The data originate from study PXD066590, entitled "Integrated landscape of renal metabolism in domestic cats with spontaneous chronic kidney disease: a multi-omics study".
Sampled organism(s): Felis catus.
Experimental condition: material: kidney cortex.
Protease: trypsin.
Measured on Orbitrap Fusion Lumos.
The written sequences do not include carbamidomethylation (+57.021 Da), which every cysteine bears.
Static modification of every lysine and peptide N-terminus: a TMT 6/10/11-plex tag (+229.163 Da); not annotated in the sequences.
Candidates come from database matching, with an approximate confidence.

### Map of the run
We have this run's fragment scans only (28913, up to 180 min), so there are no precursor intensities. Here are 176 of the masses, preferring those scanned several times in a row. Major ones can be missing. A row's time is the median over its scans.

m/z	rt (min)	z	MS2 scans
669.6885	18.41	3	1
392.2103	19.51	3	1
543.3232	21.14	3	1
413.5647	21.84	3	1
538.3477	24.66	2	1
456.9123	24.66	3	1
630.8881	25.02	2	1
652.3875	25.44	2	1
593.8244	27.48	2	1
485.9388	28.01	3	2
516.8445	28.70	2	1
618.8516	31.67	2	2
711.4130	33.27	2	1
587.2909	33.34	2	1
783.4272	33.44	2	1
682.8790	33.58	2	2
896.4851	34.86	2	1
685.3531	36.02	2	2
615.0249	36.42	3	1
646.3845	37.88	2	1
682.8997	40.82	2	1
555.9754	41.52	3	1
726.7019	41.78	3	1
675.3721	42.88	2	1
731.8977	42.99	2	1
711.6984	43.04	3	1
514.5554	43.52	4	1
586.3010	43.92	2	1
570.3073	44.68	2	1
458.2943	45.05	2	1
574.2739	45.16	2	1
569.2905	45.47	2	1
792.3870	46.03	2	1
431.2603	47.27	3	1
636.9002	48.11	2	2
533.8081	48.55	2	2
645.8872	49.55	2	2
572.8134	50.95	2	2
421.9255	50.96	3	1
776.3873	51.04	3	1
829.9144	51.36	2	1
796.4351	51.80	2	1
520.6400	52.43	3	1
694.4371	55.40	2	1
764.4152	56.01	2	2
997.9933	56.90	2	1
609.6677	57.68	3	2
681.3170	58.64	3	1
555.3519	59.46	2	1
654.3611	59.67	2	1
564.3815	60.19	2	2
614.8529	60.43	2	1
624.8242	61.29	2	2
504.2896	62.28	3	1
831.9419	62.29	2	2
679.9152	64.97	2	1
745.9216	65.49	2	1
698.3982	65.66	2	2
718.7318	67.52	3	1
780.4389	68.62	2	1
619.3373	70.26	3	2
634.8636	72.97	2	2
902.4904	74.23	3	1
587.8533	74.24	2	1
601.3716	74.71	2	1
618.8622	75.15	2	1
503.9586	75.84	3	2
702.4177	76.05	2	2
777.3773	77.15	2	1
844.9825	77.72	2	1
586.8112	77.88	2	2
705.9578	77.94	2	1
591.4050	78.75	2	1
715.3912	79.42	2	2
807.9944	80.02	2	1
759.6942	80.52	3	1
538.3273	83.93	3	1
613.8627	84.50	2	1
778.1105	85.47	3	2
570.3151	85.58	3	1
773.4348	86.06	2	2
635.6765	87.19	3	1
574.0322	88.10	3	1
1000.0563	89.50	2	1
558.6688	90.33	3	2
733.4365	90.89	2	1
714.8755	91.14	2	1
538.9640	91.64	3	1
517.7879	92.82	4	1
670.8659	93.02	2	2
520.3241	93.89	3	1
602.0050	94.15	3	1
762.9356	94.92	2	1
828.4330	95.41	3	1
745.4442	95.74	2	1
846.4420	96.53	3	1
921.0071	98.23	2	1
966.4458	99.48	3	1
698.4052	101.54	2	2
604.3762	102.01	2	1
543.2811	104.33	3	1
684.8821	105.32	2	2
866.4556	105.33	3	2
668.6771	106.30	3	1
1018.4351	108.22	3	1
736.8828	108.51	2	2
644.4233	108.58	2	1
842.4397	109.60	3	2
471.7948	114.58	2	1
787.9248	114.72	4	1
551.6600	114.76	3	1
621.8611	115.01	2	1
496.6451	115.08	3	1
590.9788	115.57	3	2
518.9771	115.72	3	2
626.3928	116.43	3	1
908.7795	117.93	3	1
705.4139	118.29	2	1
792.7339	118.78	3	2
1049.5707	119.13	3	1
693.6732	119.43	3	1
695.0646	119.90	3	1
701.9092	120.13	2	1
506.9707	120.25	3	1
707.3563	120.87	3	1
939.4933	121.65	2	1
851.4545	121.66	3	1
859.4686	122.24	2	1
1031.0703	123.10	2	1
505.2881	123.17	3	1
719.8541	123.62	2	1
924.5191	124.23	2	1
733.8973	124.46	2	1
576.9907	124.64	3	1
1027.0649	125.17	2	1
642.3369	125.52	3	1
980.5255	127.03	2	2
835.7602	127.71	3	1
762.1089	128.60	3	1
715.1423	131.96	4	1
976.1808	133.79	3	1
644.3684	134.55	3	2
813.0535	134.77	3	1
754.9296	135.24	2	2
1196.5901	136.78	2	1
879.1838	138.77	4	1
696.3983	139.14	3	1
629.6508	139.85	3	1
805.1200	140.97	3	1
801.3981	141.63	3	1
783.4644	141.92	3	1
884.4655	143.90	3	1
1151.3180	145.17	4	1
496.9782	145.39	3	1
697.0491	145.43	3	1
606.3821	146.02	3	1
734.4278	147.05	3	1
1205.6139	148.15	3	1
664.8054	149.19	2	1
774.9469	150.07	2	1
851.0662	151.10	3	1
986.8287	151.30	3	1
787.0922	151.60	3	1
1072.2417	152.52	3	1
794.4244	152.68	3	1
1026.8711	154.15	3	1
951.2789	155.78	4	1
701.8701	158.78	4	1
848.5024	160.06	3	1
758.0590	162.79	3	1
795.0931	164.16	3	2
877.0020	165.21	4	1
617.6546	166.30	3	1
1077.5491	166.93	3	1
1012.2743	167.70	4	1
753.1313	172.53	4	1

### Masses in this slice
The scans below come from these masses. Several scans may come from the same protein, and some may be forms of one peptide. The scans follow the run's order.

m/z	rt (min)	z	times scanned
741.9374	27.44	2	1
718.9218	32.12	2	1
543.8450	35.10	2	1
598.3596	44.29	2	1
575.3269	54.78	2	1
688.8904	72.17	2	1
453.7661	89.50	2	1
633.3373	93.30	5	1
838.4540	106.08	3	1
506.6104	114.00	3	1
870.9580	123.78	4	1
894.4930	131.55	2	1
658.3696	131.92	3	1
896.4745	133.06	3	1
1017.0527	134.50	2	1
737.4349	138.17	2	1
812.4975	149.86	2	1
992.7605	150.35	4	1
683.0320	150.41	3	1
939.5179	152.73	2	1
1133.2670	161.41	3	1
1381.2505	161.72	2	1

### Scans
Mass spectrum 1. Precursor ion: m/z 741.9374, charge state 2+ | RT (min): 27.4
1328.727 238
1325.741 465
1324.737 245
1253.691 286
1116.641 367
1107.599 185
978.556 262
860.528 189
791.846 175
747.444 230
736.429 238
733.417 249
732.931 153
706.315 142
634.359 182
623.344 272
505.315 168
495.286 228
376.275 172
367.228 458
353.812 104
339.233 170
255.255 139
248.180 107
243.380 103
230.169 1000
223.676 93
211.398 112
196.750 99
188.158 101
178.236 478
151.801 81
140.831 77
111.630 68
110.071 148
Potential peptides:
1) HQQLLEEK | 99%
From: Myosin heavy chain 10 (MYH10, A0ABI7Z1Y0)
Identified fragments: 110.071 immonium H | 230.169 tag ion | 339.233 a1 | 367.228 b1 | 376.275 y1 | 495.286 b2 | 505.315 y2 | 623.344 b3 | 634.359 y3 | 732.931 p-H2O++ | 733.417 p-NH3++ | 736.429 b4 | 747.444 y4 | 860.528 y5 | 978.556 b6 | 1107.599 b7 | 1116.641 y7

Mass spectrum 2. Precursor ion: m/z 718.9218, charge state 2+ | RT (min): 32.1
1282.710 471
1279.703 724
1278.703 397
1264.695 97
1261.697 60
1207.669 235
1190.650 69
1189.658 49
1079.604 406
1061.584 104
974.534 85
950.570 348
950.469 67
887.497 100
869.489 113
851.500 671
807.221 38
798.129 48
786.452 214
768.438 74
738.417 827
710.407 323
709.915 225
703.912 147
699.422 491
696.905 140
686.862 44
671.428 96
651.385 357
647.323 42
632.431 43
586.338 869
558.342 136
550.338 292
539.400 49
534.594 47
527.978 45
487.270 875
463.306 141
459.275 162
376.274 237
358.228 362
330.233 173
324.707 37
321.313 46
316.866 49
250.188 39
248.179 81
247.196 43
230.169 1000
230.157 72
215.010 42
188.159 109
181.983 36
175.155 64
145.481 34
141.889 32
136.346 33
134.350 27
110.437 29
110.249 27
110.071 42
Potential peptides:
1) QEVISTSSK | 99%
From: Small ribosomal subunit protein RACK1 (RACK1, A0ABI7Z9T3)
Identified fragments: 230.169 tag ion | 330.233 a1 | 358.228 b1 | 376.274 y1 | 459.275 a2 | 463.306 y2 | 487.270 b2 | 550.338 y3 | 558.342 a3 | 586.338 b3 | 651.385 y4 | 671.428 a4 | 699.422 b4 | 709.915 p-H2O++ | 710.407 p-NH3++ | 738.417 y5 | 768.438 b5-H2O | 786.452 b5 | 851.500 y6 | 869.489 b6-H2O | 887.497 b6 | 950.570 y7 | 974.534 b7 | 1079.604 y8

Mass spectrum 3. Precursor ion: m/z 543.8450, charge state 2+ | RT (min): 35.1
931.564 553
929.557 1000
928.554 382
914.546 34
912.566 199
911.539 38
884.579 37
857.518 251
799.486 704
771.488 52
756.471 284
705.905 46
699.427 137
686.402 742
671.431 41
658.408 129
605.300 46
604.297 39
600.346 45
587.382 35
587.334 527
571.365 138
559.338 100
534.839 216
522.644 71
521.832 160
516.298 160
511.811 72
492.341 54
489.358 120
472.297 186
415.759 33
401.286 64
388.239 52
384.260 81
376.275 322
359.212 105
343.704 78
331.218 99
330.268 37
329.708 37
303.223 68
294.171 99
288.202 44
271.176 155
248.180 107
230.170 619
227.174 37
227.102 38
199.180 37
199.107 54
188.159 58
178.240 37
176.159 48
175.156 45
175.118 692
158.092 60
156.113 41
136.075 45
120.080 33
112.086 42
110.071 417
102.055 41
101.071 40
Potential peptides:
1) TGQAVLIR | 99%
From: Acyl-CoA dehydrogenase family member 11 (ACAD11, A0ABI8A4X9)
Identified fragments: 101.071 immonium Q | 112.086 immonium R-NH3 | 158.092 y1-NH3 | 175.118 y1 | 199.180 internal-LI-CO | 227.174 internal-LI | 230.170 tag ion | 271.176 y2-NH3 | 288.202 y2 | 303.223 a1 | 331.218 b1 | 384.260 y3-NH3 | 388.239 b2 | 401.286 y3 | 516.298 b3 | 534.839 p-H2O++ | 559.338 a4 | 587.334 b4 | 658.408 a5 | 686.402 b5 | 756.471 y7 | 771.488 a6 | 799.486 b6 | 884.579 a7 | 912.566 b7

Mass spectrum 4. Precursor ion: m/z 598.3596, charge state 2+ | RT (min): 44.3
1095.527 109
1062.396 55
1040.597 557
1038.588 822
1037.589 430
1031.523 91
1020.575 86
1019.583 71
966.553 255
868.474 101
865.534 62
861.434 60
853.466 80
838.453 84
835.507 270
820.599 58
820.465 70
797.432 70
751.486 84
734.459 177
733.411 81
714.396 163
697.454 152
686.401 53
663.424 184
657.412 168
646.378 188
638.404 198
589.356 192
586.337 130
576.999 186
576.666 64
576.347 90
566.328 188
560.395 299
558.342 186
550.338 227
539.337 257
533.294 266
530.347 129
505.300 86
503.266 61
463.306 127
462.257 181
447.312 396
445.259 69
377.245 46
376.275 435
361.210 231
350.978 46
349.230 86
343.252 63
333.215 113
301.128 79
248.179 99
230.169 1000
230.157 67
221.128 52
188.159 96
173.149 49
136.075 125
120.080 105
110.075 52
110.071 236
Potential peptides:
1) MTALSSK | 99%
From: T-complex protein 1 subunit eta (CCT7, A0ABI7X8I1)
Identified fragments: 230.169 tag ion | 333.215 a1 | 361.210 b1 | 376.275 y1 | 462.257 b2 | 463.306 y2 | 505.300 a3 | 533.294 b3 | 550.338 y3 | 589.356 p-H2O++ | 646.378 b4 | 663.424 y4 | 733.411 b5 | 734.459 y5 | 835.507 y6

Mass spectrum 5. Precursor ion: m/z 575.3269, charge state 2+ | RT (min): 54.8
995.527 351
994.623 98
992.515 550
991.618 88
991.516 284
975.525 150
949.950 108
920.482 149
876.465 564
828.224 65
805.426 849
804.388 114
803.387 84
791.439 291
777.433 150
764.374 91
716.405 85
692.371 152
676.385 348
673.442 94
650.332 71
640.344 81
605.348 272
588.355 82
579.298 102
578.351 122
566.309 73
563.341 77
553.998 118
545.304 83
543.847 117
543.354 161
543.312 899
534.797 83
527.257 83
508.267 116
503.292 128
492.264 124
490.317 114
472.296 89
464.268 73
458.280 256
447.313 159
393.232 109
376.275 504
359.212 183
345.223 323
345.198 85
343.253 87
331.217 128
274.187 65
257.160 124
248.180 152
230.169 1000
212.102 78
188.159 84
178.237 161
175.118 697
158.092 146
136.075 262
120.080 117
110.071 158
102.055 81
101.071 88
Potential peptides:
1) EVFAEAVR | 99%
From: Ras homolog family member G (RHOG, A0ABI7ZSG2)
Identified fragments: 102.055 immonium E | 120.080 immonium F | 158.092 y1-NH3 | 175.118 y1 | 230.169 tag ion | 257.160 y2-NH3 | 274.187 y2 | 331.217 a1 | 345.223 y3 | 359.212 b1 | 458.280 b2 | 545.304 y5 | 605.348 b3 | 676.385 b4 | 692.371 y6 | 777.433 a5 | 791.439 y7 | 805.426 b5 | 876.465 b6 | 975.525 b7

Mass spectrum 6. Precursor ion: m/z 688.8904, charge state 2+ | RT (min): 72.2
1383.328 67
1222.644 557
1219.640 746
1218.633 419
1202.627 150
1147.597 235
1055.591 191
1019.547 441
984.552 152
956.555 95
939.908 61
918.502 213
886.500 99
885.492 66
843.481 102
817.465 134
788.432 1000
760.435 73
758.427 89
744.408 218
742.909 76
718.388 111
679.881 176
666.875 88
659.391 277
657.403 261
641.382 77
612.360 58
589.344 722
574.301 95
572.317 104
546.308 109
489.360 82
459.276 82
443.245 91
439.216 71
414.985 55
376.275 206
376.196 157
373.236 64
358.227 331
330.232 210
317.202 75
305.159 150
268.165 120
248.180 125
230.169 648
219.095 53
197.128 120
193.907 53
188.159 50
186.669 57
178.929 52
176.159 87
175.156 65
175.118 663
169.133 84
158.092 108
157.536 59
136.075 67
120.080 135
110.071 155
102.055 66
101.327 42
Potential peptides:
1) QTSLEPVAFR | 99%
From: Coronin (LOC101093982, A0ABI7WHQ9)
Identified fragments: 102.055 immonium E | 120.080 immonium F | 158.092 y1-NH3 | 169.133 internal-PV-CO | 175.118 y1 | 197.128 internal-PV | 230.169 tag ion | 268.165 internal-PVA | 305.159 y2-NH3 | 330.232 a1 | 358.227 b1 | 376.196 y3-NH3 | 459.276 b2 | 546.308 b3 | 572.317 y5-NH3 | 589.344 y5 | 641.382 b4-H2O | 659.391 b4 | 679.881 p-H2O++ | 718.388 y6 | 760.435 a5 | 788.432 b5 | 885.492 b6 | 918.502 y8 | 956.555 a7 | 984.552 b7 | 1019.547 y9 | 1055.591 b8

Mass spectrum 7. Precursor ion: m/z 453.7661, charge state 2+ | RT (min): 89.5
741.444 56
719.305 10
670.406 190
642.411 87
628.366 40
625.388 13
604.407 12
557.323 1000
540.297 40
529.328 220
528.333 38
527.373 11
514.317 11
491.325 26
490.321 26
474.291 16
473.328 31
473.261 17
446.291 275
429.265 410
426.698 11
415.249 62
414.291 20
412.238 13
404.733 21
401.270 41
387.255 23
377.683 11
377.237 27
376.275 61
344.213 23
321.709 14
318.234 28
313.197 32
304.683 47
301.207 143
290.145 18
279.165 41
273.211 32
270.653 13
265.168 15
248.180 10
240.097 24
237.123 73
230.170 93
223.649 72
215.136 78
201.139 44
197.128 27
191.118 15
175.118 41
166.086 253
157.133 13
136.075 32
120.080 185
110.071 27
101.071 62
Potential peptides: no confident match

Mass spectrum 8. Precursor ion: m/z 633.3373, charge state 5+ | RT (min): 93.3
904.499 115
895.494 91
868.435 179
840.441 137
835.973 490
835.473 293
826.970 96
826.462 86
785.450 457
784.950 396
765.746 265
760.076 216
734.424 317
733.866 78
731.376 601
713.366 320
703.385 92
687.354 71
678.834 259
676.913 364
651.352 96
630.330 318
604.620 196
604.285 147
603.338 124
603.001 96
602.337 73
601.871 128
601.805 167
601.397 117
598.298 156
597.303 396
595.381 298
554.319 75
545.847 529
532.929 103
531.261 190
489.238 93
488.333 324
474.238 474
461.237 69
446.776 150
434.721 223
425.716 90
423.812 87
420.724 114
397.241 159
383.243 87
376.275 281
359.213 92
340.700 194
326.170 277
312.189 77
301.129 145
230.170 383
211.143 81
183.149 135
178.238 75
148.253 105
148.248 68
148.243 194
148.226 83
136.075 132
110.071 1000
Potential peptides:
1) EN[Deamidated]GVTHPIDYHTTDYVDEIKK | 99%
From: Enoyl reductase (ER) domain-containing protein (VAT1, A0ABI7WPM1)
Identified fragments: 110.071 immonium H | 136.075 immonium Y | 183.149 internal-PI-CO | 211.143 internal-PI | 230.170 tag ion | 301.129 internal-YH | 326.170 internal-PID | 359.213 b1 | 376.275 y1 | 423.812 y3++ | 425.716 b6-H2O++ | 434.721 b6++ | 474.238 b2 | 488.333 y4++ | 531.261 b3 | 545.847 y5++ | 595.381 y6++ | 597.303 b9++ | 602.337 a4 | 603.001 y11+++ | 603.338 y11+++ M+1 | 604.285 b14+++ | 604.620 b14+++ M+1 | 630.330 b4 | 676.913 y7++ | 678.834 b10++ | 703.385 a5 | 713.366 b5-H2O | 731.376 b5 | 734.424 y8++ | 765.746 y15+++ | 784.950 y9++ | 785.450 y9++ M+1 | 826.462 y10-H2O++ | 826.970 y10-H2O++ M+1 | 835.473 y10++ | 835.973 y10++ M+1 | 840.441 a6 | 868.435 b6 | 895.494 y11-NH3++

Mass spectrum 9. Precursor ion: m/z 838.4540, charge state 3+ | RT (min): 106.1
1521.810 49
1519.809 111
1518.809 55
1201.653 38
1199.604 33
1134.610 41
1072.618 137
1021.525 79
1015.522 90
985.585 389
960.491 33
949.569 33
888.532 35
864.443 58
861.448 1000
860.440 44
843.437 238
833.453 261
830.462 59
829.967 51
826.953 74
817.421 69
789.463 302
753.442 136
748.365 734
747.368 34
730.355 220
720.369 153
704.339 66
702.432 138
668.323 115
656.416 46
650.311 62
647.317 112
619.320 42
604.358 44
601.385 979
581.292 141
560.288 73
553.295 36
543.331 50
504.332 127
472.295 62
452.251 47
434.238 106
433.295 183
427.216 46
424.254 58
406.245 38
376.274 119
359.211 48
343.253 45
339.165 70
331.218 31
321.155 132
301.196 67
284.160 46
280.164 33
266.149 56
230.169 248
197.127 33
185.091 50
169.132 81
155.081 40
Potential peptides:
1) ESNSTIPGPSLESPVSTPAGK | 99%
From: CN hydrolase domain-containing protein (NIT1, A0ABI7YBL3)
Identified fragments: 155.081 internal-PG | 169.132 internal-PV-CO | 185.091 internal-PS | 197.127 internal-PV | 230.169 tag ion | 266.149 internal-SPV-H2O | 284.160 internal-SPV | 301.196 y4++ | 331.218 a1 | 339.165 internal-PGPS | 359.211 b1 | 376.274 y1 | 427.216 internal-PSLE | 433.295 y2 | 452.251 internal-PGPSL | 504.332 y3 | 553.295 internal-PVSTPA | 560.288 b3 | 581.292 internal-PGPSLE | 601.385 y4 | 619.320 a4 | 647.317 b4 | 702.432 y5 | 720.369 a5 | 730.355 b5-H2O | 748.365 b5 | 789.463 y6 | 826.953 y15++ | 833.453 a6 | 843.437 b6-H2O | 861.448 b6 | 888.532 y7 | 985.585 y8 | 1015.522 b8 | 1072.618 y9 | 1199.604 b10 | 1201.653 y10

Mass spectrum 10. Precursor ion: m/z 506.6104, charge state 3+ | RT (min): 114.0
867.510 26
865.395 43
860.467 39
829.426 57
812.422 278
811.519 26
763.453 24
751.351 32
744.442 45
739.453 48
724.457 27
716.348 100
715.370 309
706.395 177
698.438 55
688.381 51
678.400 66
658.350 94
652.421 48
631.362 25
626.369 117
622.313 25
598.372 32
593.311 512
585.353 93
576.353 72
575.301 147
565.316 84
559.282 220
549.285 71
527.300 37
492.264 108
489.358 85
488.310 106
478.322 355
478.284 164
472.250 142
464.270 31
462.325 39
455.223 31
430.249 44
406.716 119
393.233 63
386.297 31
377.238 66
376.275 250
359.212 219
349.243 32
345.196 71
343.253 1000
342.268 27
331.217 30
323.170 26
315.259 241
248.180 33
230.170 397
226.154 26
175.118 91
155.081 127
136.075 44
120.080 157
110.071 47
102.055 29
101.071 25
Potential peptides:
1) DFTIPGVSPAER | 99%
From: Acyl-CoA dehydrogenase family member 11 (ACAD11, A0ABI8A4X9)
Identified fragments: 102.055 immonium E | 120.080 immonium F | 175.118 y1 | 230.170 tag ion | 345.196 b1 | 406.716 y8++ | 455.223 y4-NH3 | 464.270 a2 | 472.250 y4 | 492.264 b2 | 559.282 y5 | 565.316 a3 | 575.301 b3-H2O | 593.311 b3 | 658.350 y6 | 678.400 a4 | 688.381 b4-H2O | 706.395 b4 | 715.370 y7 | 812.422 y8 | 860.467 b6
Likely also present: AEPVIQYLK, charge 3, m/z 506.98; its peaks: 376.275 y1 | 430.249 b2 | 489.358 y2 | 527.300 b3 | 626.369 b4 | 652.421 y3 | 739.453 b5 | 867.510 b6

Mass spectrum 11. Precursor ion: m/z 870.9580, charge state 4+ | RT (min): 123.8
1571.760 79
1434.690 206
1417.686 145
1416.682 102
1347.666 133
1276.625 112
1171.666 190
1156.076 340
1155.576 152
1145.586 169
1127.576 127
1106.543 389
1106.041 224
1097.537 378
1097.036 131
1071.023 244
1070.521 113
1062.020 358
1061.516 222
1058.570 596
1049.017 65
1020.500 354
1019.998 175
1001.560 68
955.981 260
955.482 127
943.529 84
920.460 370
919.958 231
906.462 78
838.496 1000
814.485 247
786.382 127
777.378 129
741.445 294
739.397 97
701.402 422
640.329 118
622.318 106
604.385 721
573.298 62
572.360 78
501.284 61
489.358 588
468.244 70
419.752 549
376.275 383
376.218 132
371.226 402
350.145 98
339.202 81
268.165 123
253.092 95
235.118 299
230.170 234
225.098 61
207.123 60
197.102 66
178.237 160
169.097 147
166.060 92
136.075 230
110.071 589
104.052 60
Potential peptides:
1) LGTAEIEDSMASHPAVAETAVIGYPHDIK | 99%
From: Acetyl-coenzyme A synthetase (ACSS1, A0ABI7VY41)
Identified fragments: 104.052 immonium M | 110.071 immonium H | 136.075 immonium Y | 169.097 internal-PA | 197.102 internal-SH-CO | 207.123 internal-HP-CO | 225.098 internal-SH | 230.170 tag ion | 235.118 internal-HP | 253.092 internal-HD | 268.165 internal-PAV | 339.202 internal-PAVA | 350.145 internal-PHD | 371.226 y4++ | 376.275 y1 | 419.752 y5++ | 468.244 internal-PAVAE | 489.358 y2 | 501.284 y6++ | 572.360 b4 | 604.385 y3 | 701.402 b5 | 741.445 y4 | 777.378 b13-H2O++ | 786.382 b13++ | 814.485 b6 | 838.496 y5 | 919.958 b16++ | 920.460 b16++ M+1 | 943.529 b7 | 955.482 b17++ | 955.981 b17++ M+1 | 1001.560 y6 | 1019.998 b18++ | 1020.500 b18++ M+1 | 1061.516 b19-H2O++ | 1062.020 b19-H2O++ M+1 | 1070.521 b19++ | 1071.023 b19++ M+1 | 1097.036 b20-H2O++ | 1106.041 b20++ | 1106.543 b20++ M+1 | 1127.576 b9-H2O | 1145.586 b9 | 1155.576 b21++ | 1156.076 b21++ M+1 | 1171.666 y8 | 1276.625 b10 | 1347.666 b11 | 1416.682 b12-H2O | 1417.686 b12-H2O M+1 | 1434.690 b12 | 1571.760 b13

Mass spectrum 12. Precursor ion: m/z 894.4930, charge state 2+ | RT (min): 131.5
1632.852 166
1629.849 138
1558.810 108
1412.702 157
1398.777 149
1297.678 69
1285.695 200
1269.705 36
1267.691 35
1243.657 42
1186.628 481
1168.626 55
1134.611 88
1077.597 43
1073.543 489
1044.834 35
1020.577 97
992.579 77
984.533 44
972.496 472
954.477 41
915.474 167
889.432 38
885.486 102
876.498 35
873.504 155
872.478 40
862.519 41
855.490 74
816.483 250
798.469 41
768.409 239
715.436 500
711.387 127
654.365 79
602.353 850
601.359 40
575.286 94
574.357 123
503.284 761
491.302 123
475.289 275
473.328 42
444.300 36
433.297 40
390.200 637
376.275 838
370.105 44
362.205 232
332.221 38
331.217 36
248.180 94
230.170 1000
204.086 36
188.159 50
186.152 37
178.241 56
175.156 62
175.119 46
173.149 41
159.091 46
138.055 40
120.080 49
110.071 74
Potential peptides:
1) CLVLTGFGGYDK | 99%
From: Enoyl reductase (ER) domain-containing protein (VAT1, A0ABI7WPM1)
Identified fragments: 120.080 immonium F | 230.170 tag ion | 362.205 a1 | 376.275 y1 | 390.200 b1 | 475.289 a2 | 491.302 y2 | 503.284 b2 | 574.357 a3 | 602.353 b3 | 654.365 y3 | 711.387 y4 | 715.436 b4 | 768.409 y5 | 798.469 b5-H2O | 816.483 b5 | 855.490 b6-H2O | 873.504 b6 | 885.486 p-H2O++ | 915.474 y6 | 954.477 y7-H2O | 972.496 y7 | 992.579 a7 | 1020.577 b7 | 1073.543 y8 | 1077.597 b8 | 1134.611 b9 | 1168.626 y9-H2O | 1186.628 y9 | 1267.691 y10-H2O | 1285.695 y10 | 1297.678 b10 | 1398.777 y11 | 1412.702 b11

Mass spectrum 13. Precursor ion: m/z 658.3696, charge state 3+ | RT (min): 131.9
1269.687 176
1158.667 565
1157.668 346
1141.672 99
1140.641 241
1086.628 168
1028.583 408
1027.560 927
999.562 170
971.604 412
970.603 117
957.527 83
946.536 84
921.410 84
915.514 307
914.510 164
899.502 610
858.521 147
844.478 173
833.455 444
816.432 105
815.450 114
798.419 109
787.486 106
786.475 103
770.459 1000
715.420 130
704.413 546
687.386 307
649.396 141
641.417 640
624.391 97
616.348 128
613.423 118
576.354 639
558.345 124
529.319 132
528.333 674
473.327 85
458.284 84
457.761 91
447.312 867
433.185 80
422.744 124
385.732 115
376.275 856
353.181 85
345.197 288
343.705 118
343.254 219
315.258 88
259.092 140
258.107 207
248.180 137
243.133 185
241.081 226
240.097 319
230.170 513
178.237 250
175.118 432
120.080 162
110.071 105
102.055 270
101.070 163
Potential peptides:
1) IGQLEEQLEQEAK | 99%
From: Myosin heavy chain 10 (MYH10, A0ABI7Z1Y0)
Identified fragments: 101.070 immonium Q | 102.055 immonium E | 230.170 tag ion | 240.097 internal-EQ-H2O | 241.081 internal-EE-H2O | 243.133 internal-LE | 258.107 internal-EQ | 259.092 internal-EE | 315.258 a1 | 343.254 b1 | 343.705 y4-H2O++ | 376.275 y1 | 447.312 y2 | 528.333 b3 | 558.345 y3-H2O | 576.354 y3 | 613.423 a4 | 624.391 b4-NH3 | 641.417 b4 | 687.386 y4-NH3 | 704.413 y4 | 770.459 b5 | 815.450 y5-H2O | 816.432 y5-NH3 | 833.455 y5 | 899.502 b6 | 946.536 y6 | 999.562 a7 | 1027.560 b7 | 1140.641 b8 | 1269.687 b9
Likely also present: DLASVQALLR, charge 2, m/z 657.90; its peaks: 175.118 y1 | 458.284 b2 | 529.319 b3 | 616.348 b4 | 715.420 b5 | 914.510 b7 | 970.603 y9

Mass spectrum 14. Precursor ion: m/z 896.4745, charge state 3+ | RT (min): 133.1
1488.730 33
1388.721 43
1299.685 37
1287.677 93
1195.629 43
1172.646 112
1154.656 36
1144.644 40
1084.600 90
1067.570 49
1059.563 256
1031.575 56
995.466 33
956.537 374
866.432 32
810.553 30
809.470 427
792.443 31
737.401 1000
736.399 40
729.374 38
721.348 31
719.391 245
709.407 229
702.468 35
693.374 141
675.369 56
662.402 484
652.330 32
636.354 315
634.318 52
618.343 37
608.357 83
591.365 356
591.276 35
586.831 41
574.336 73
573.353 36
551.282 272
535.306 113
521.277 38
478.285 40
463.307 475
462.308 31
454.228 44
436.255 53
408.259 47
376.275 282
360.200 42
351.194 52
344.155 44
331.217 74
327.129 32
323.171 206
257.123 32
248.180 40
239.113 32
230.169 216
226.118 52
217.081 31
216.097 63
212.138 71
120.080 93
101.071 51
Potential peptides:
1) TFGTTPPQIDTSQQFFAQSK | 99%
From: Acyl-CoA dehydrogenase family member 11 (ACAD11, A0ABI8A4X9)
Identified fragments: 101.071 immonium Q | 120.080 immonium F | 216.097 internal-SQ | 217.081 internal-DT | 226.118 internal-PQ | 230.169 tag ion | 257.123 internal-QQ | 323.171 internal-PPQ | 331.217 b1 | 344.155 internal-SQQ | 376.275 y1 | 436.255 internal-PPQI | 454.228 internal-PQID | 463.307 y2 | 478.285 b2 | 535.306 b3 | 551.282 internal-PPQID | 573.353 y3-H2O | 574.336 y3-NH3 | 591.365 y3 | 608.357 a4 | 618.343 b4-H2O | 636.354 b4 | 652.330 internal-PPQIDT | 662.402 y4 | 709.407 a5 | 719.391 b5-H2O | 737.401 b5 | 792.443 y5-NH3 | 809.470 y5 | 956.537 y6 | 1031.575 a8 | 1059.563 b8 | 1067.570 y7-NH3 | 1084.600 y7 | 1172.646 b9 | 1195.629 y8-NH3 | 1287.677 b10 | 1299.685 y9 | 1388.721 b11

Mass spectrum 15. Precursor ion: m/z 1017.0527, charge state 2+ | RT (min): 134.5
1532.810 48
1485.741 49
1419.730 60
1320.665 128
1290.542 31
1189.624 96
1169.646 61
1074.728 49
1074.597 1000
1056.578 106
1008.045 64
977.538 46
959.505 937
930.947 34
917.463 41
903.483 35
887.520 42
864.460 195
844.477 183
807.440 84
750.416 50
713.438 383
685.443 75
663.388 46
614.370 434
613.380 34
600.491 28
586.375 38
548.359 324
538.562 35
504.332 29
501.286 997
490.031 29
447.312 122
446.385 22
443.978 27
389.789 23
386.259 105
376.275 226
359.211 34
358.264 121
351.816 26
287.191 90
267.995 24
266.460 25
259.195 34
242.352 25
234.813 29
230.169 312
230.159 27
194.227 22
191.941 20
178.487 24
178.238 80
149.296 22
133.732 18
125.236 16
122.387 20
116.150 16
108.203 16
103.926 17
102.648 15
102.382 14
Potential peptides:
1) GVDIVMDPLGGSDTAK | 99%
From: Enoyl reductase (ER) domain-containing protein (VAT1, A0ABI7WPM1)
Identified fragments: 230.169 tag ion | 259.195 a1 | 287.191 b1 | 358.264 a2 | 376.275 y1 | 386.259 b2 | 447.312 y2 | 501.286 b3 | 548.359 y3 | 586.375 a4 | 614.370 b4 | 663.388 y4 | 685.443 a5 | 713.438 b5 | 750.416 y5 | 807.440 y6 | 844.477 b6 | 864.460 y7 | 959.505 b7 | 977.538 y8 | 1008.045 p-H2O++ | 1074.597 y9 | 1169.646 b9 | 1189.624 y10 | 1320.665 y11 | 1419.730 y12 | 1485.741 b13 | 1532.810 y13

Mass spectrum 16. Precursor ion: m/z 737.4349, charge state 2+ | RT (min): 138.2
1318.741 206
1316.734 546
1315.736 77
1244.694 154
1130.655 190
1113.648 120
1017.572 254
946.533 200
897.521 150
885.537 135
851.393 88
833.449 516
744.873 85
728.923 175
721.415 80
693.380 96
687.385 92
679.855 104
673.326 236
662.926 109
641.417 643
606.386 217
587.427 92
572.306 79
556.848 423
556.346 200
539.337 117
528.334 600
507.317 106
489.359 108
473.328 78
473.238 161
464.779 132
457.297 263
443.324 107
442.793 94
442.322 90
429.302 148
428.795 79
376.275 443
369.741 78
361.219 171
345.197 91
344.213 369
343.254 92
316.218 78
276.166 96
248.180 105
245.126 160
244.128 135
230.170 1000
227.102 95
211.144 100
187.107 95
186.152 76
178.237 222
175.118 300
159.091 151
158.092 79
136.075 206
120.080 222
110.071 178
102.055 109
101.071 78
Potential peptides:
1) NLALPFVEVSR | 99%
From: Indoleamine 2,3-dioxygenase 2 (IDO2, A0ABI7ZW71)
Identified fragments: 102.055 immonium E | 120.080 immonium F | 158.092 y1-NH3 | 175.118 y1 | 187.107 internal-VS | 211.144 internal-LP | 230.170 tag ion | 245.126 y2-NH3 | 316.218 a1 | 344.213 b1 | 361.219 y3 | 429.302 a2 | 457.297 b2 | 473.238 y4-NH3 | 528.334 b3 | 572.306 y5-NH3 | 641.417 b4 | 728.923 p-NH3++ | 833.449 y7 | 885.537 b6 | 946.533 y8 | 1017.572 y9 | 1113.648 b8 | 1130.655 y10

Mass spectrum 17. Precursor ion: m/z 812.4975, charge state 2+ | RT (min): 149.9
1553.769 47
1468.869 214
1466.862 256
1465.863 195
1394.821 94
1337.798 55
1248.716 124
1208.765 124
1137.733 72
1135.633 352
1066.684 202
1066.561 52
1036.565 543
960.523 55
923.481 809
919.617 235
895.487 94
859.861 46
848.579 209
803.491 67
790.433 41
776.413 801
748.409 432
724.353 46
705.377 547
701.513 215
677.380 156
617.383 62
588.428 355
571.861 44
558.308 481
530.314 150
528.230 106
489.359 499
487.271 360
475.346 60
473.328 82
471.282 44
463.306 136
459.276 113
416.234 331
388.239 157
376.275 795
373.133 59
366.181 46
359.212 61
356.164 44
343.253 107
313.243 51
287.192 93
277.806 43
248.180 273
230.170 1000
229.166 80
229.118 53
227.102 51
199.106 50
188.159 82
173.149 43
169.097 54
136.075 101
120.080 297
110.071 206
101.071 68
Potential peptides:
1) GEAAFAFIVLK | 99%
From: Acetyl-coenzyme A synthetase (ACSS1, A0ABI7VY41)
Identified fragments: 120.080 immonium F | 230.170 tag ion | 287.192 b1 | 366.181 internal-FAF | 376.275 y1 | 388.239 a2 | 416.234 b2 | 459.276 a3 | 487.271 b3 | 489.359 y2 | 530.314 a4 | 558.308 b4 | 588.428 y3 | 677.380 a5 | 701.513 y4 | 705.377 b5 | 776.413 b6 | 803.491 p-H2O++ | 848.579 y5 | 895.487 a7 | 919.617 y6 | 923.481 b7 | 1036.565 b8 | 1066.684 y7 | 1135.633 b9 | 1208.765 y9 | 1248.716 b10 | 1337.798 y10

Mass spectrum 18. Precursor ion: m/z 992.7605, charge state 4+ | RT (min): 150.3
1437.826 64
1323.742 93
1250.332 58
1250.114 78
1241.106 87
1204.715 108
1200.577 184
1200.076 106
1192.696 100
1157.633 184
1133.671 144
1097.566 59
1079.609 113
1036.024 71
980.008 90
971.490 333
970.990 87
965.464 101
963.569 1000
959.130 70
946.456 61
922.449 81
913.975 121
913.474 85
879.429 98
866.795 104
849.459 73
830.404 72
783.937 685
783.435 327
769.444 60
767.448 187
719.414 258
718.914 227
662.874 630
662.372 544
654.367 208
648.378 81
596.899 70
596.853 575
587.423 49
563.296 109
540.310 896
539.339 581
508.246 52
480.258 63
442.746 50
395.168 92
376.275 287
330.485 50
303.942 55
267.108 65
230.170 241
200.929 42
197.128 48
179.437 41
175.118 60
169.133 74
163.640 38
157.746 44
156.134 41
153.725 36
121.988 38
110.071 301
Potential peptides:
1) KEFTDLMIEMEDQTNDVHEAGIPVLDYK | 99%
From: Sema domain-containing protein (UBA7, A0ABI7ZKW7)
Identified fragments: 110.071 immonium H | 169.133 internal-PV-CO | 197.128 internal-PV | 230.170 tag ion | 267.108 internal-HE | 376.275 y1 | 395.168 internal-HEAG | 539.339 y2 | 540.310 b5++ | 587.423 b1 | 596.853 b6++ | 654.367 y3 | 662.372 b7++ | 662.874 b7++ M+1 | 718.914 b8++ | 719.414 b8++ M+1 | 767.448 y4 | 783.435 b9++ | 913.474 b11++ | 913.975 b11++ M+1 | 963.569 y6 | 970.990 b12++ | 1079.609 b5 | 1133.671 y8 | 1192.696 b6 | 1200.076 b16++ | 1200.577 b16++ M+1 | 1204.715 y9 | 1241.106 b17-NH3++ | 1323.742 b7

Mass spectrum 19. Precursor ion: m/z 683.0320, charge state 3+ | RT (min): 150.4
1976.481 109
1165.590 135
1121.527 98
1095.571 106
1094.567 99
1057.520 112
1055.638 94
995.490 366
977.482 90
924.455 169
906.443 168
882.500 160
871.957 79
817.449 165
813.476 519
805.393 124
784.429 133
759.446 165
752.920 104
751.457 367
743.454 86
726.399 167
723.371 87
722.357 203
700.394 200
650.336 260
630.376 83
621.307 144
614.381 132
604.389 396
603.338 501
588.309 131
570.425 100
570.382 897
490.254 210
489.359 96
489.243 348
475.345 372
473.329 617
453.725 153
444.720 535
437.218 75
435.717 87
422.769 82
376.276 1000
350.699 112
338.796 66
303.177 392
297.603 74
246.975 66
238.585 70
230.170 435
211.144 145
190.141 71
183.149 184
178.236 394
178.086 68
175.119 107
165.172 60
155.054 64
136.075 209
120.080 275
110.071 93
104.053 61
Potential peptides:
1) EDFTTTAVAMFEVK | 99%
From: Anaphylatoxin-like domain-containing protein (A0ABI7X0R5)
Identified fragments: 104.053 immonium M | 120.080 immonium F | 230.170 tag ion | 376.276 y1 | 475.345 y2 | 604.389 y3 | 621.307 b3 | 722.357 b4 | 751.457 y4 | 805.393 b5-H2O | 882.500 y5 | 906.443 b6-H2O | 924.455 b6 | 977.482 b7-H2O | 995.490 b7 | 1094.567 b8 | 1095.571 b8 M+1 | 1165.590 b9

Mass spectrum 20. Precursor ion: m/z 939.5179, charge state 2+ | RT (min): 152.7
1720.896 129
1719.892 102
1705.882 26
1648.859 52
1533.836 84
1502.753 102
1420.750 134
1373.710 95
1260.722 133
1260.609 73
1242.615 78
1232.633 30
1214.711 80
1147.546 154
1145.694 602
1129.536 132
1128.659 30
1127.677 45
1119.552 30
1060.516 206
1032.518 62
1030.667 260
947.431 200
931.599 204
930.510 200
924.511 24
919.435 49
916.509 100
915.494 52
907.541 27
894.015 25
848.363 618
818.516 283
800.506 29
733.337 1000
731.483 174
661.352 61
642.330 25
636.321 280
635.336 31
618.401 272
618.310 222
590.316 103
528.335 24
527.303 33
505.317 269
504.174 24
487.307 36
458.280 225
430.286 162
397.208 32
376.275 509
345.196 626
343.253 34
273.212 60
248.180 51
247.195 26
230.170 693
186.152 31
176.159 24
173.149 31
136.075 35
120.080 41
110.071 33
Potential peptides: no reliable match

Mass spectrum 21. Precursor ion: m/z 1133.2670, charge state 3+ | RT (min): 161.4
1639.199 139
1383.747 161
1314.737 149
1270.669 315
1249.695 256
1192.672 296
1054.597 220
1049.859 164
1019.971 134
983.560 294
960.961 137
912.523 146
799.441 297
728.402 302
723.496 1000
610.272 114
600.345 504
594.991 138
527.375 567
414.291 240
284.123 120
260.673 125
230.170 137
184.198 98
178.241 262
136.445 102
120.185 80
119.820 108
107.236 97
Potential peptides:
1) ALLPVPDQEGPEEFYVLSEAALAQPQSLR as its M+1 isotope | 90%
From: UBX domain-containing protein (UBXN6, A0ABI8AR73)
Identified fragments: 230.170 tag ion | 284.123 internal-EGP | 414.291 b2 | 527.375 b3 | 600.345 y5 | 723.496 b5 | 728.402 y6 | 799.441 y7 | 912.523 y8 | 983.560 y9 | 1054.597 y10 | 1192.672 b9 | 1249.695 b10 | 1270.669 y12 | 1383.747 y13

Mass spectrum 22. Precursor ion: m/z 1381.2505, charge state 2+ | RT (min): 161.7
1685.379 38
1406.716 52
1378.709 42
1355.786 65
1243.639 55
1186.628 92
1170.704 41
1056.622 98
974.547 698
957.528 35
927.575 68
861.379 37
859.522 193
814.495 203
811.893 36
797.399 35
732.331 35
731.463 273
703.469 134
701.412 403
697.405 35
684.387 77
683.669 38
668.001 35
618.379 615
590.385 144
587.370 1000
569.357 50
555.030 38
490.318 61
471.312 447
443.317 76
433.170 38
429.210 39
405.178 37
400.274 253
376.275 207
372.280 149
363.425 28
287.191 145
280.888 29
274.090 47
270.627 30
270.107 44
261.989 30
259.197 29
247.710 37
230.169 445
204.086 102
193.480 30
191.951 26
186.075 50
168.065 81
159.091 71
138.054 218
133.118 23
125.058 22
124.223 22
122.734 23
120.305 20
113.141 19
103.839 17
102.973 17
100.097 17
Potential peptides:
1) GLAFIQDPDGYWIEILNPNK | 99%
From: Lactoylglutathione lyase (GLO1, A0ABI7ZTD3)
Identified fragments: 159.091 immonium W | 230.169 tag ion | 259.197 a1 | 270.107 internal-PDG | 287.191 b1 | 372.280 a2 | 376.275 y1 | 400.274 b2 | 429.210 internal-WIE | 433.170 internal-PDGY | 443.317 a3 | 471.312 b3 | 490.318 y2 | 569.357 y3-H2O | 587.370 y3 | 590.385 a4 | 618.379 b4 | 684.387 y4-NH3 | 701.412 y4 | 703.469 a5 | 731.463 b5 | 732.331 internal-PDGYWI | 814.495 y5 | 859.522 b6 | 927.575 y6 | 957.528 b7-NH3 | 974.547 b7 | 1056.622 y7 | 1186.628 b9 | 1243.639 b10 | 1355.786 y9 | 1378.709 a11 | 1406.716 b11

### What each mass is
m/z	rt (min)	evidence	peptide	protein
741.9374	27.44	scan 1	HQQLLEEK	MYH10
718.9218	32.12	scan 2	QEVISTSSK	RACK1
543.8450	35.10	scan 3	TGQAVLIR	ACAD11
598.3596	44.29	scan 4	MTALSSK	CCT7
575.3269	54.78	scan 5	EVFAEAVR	RHOG
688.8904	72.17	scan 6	QTSLEPVAFR	Coronin (A0ABI7WHQ9)
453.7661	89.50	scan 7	unknown	-
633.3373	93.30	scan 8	EN[Deamidated]GVTHPIDYHTTDYVDEIKK	VAT1
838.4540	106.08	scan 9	ESNSTIPGPSLESPVSTPAGK	NIT1
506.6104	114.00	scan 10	DFTIPGVSPAER	ACAD11
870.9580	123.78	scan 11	LGTAEIEDSMASHPAVAETAVIGYPHDIK	ACSS1
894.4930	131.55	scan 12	CLVLTGFGGYDK	VAT1
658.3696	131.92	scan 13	IGQLEEQLEQEAK	MYH10
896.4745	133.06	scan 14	TFGTTPPQIDTSQQFFAQSK	ACAD11
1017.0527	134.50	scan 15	GVDIVMDPLGGSDTAK	VAT1
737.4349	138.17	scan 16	NLALPFVEVSR	IDO2
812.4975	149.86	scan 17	GEAAFAFIVLK	ACSS1
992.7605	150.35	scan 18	KEFTDLMIEMEDQTNDVHEAGIPVLDYK	UBA7
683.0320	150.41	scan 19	EDFTTTAVAMFEVK	Anaphylatoxin-like domain-containing protein (A0ABI7X0R5)
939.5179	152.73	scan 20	unknown	-
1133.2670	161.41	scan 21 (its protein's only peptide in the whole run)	ALLPVPDQEGPEEFYVLSEAALAQPQSLR as its M+1 isotope	UBXN6 (rests on one peptide)
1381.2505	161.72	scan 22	GLAFIQDPDGYWIEILNPNK	GLO1

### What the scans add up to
- Scans 1 and 13: 2 peptides of Myosin heavy chain 10 (MYH10, A0ABI7Z1Y0). These scans cover residues 903-910 and 1844-1856 of its 2026 residues.
- Scans 3, 10 and 14: 3 peptides of Acyl-CoA dehydrogenase family member 11 (ACAD11, A0ABI8A4X9). These scans cover residues 131-142 and 359-386 of its 781 residues.
- Scans 8, 12 and 15: 3 peptides of Enoyl reductase (ER) domain-containing protein (VAT1, A0ABI7WPM1). These scans cover residues 136-147, 317-337 and 342-357 of its 479 residues.
- Scans 11 and 17: 2 peptides of Acetyl-coenzyme A synthetase (ACSS1, A0ABI7VY41). These scans cover residues 623-662 of its 752 residues.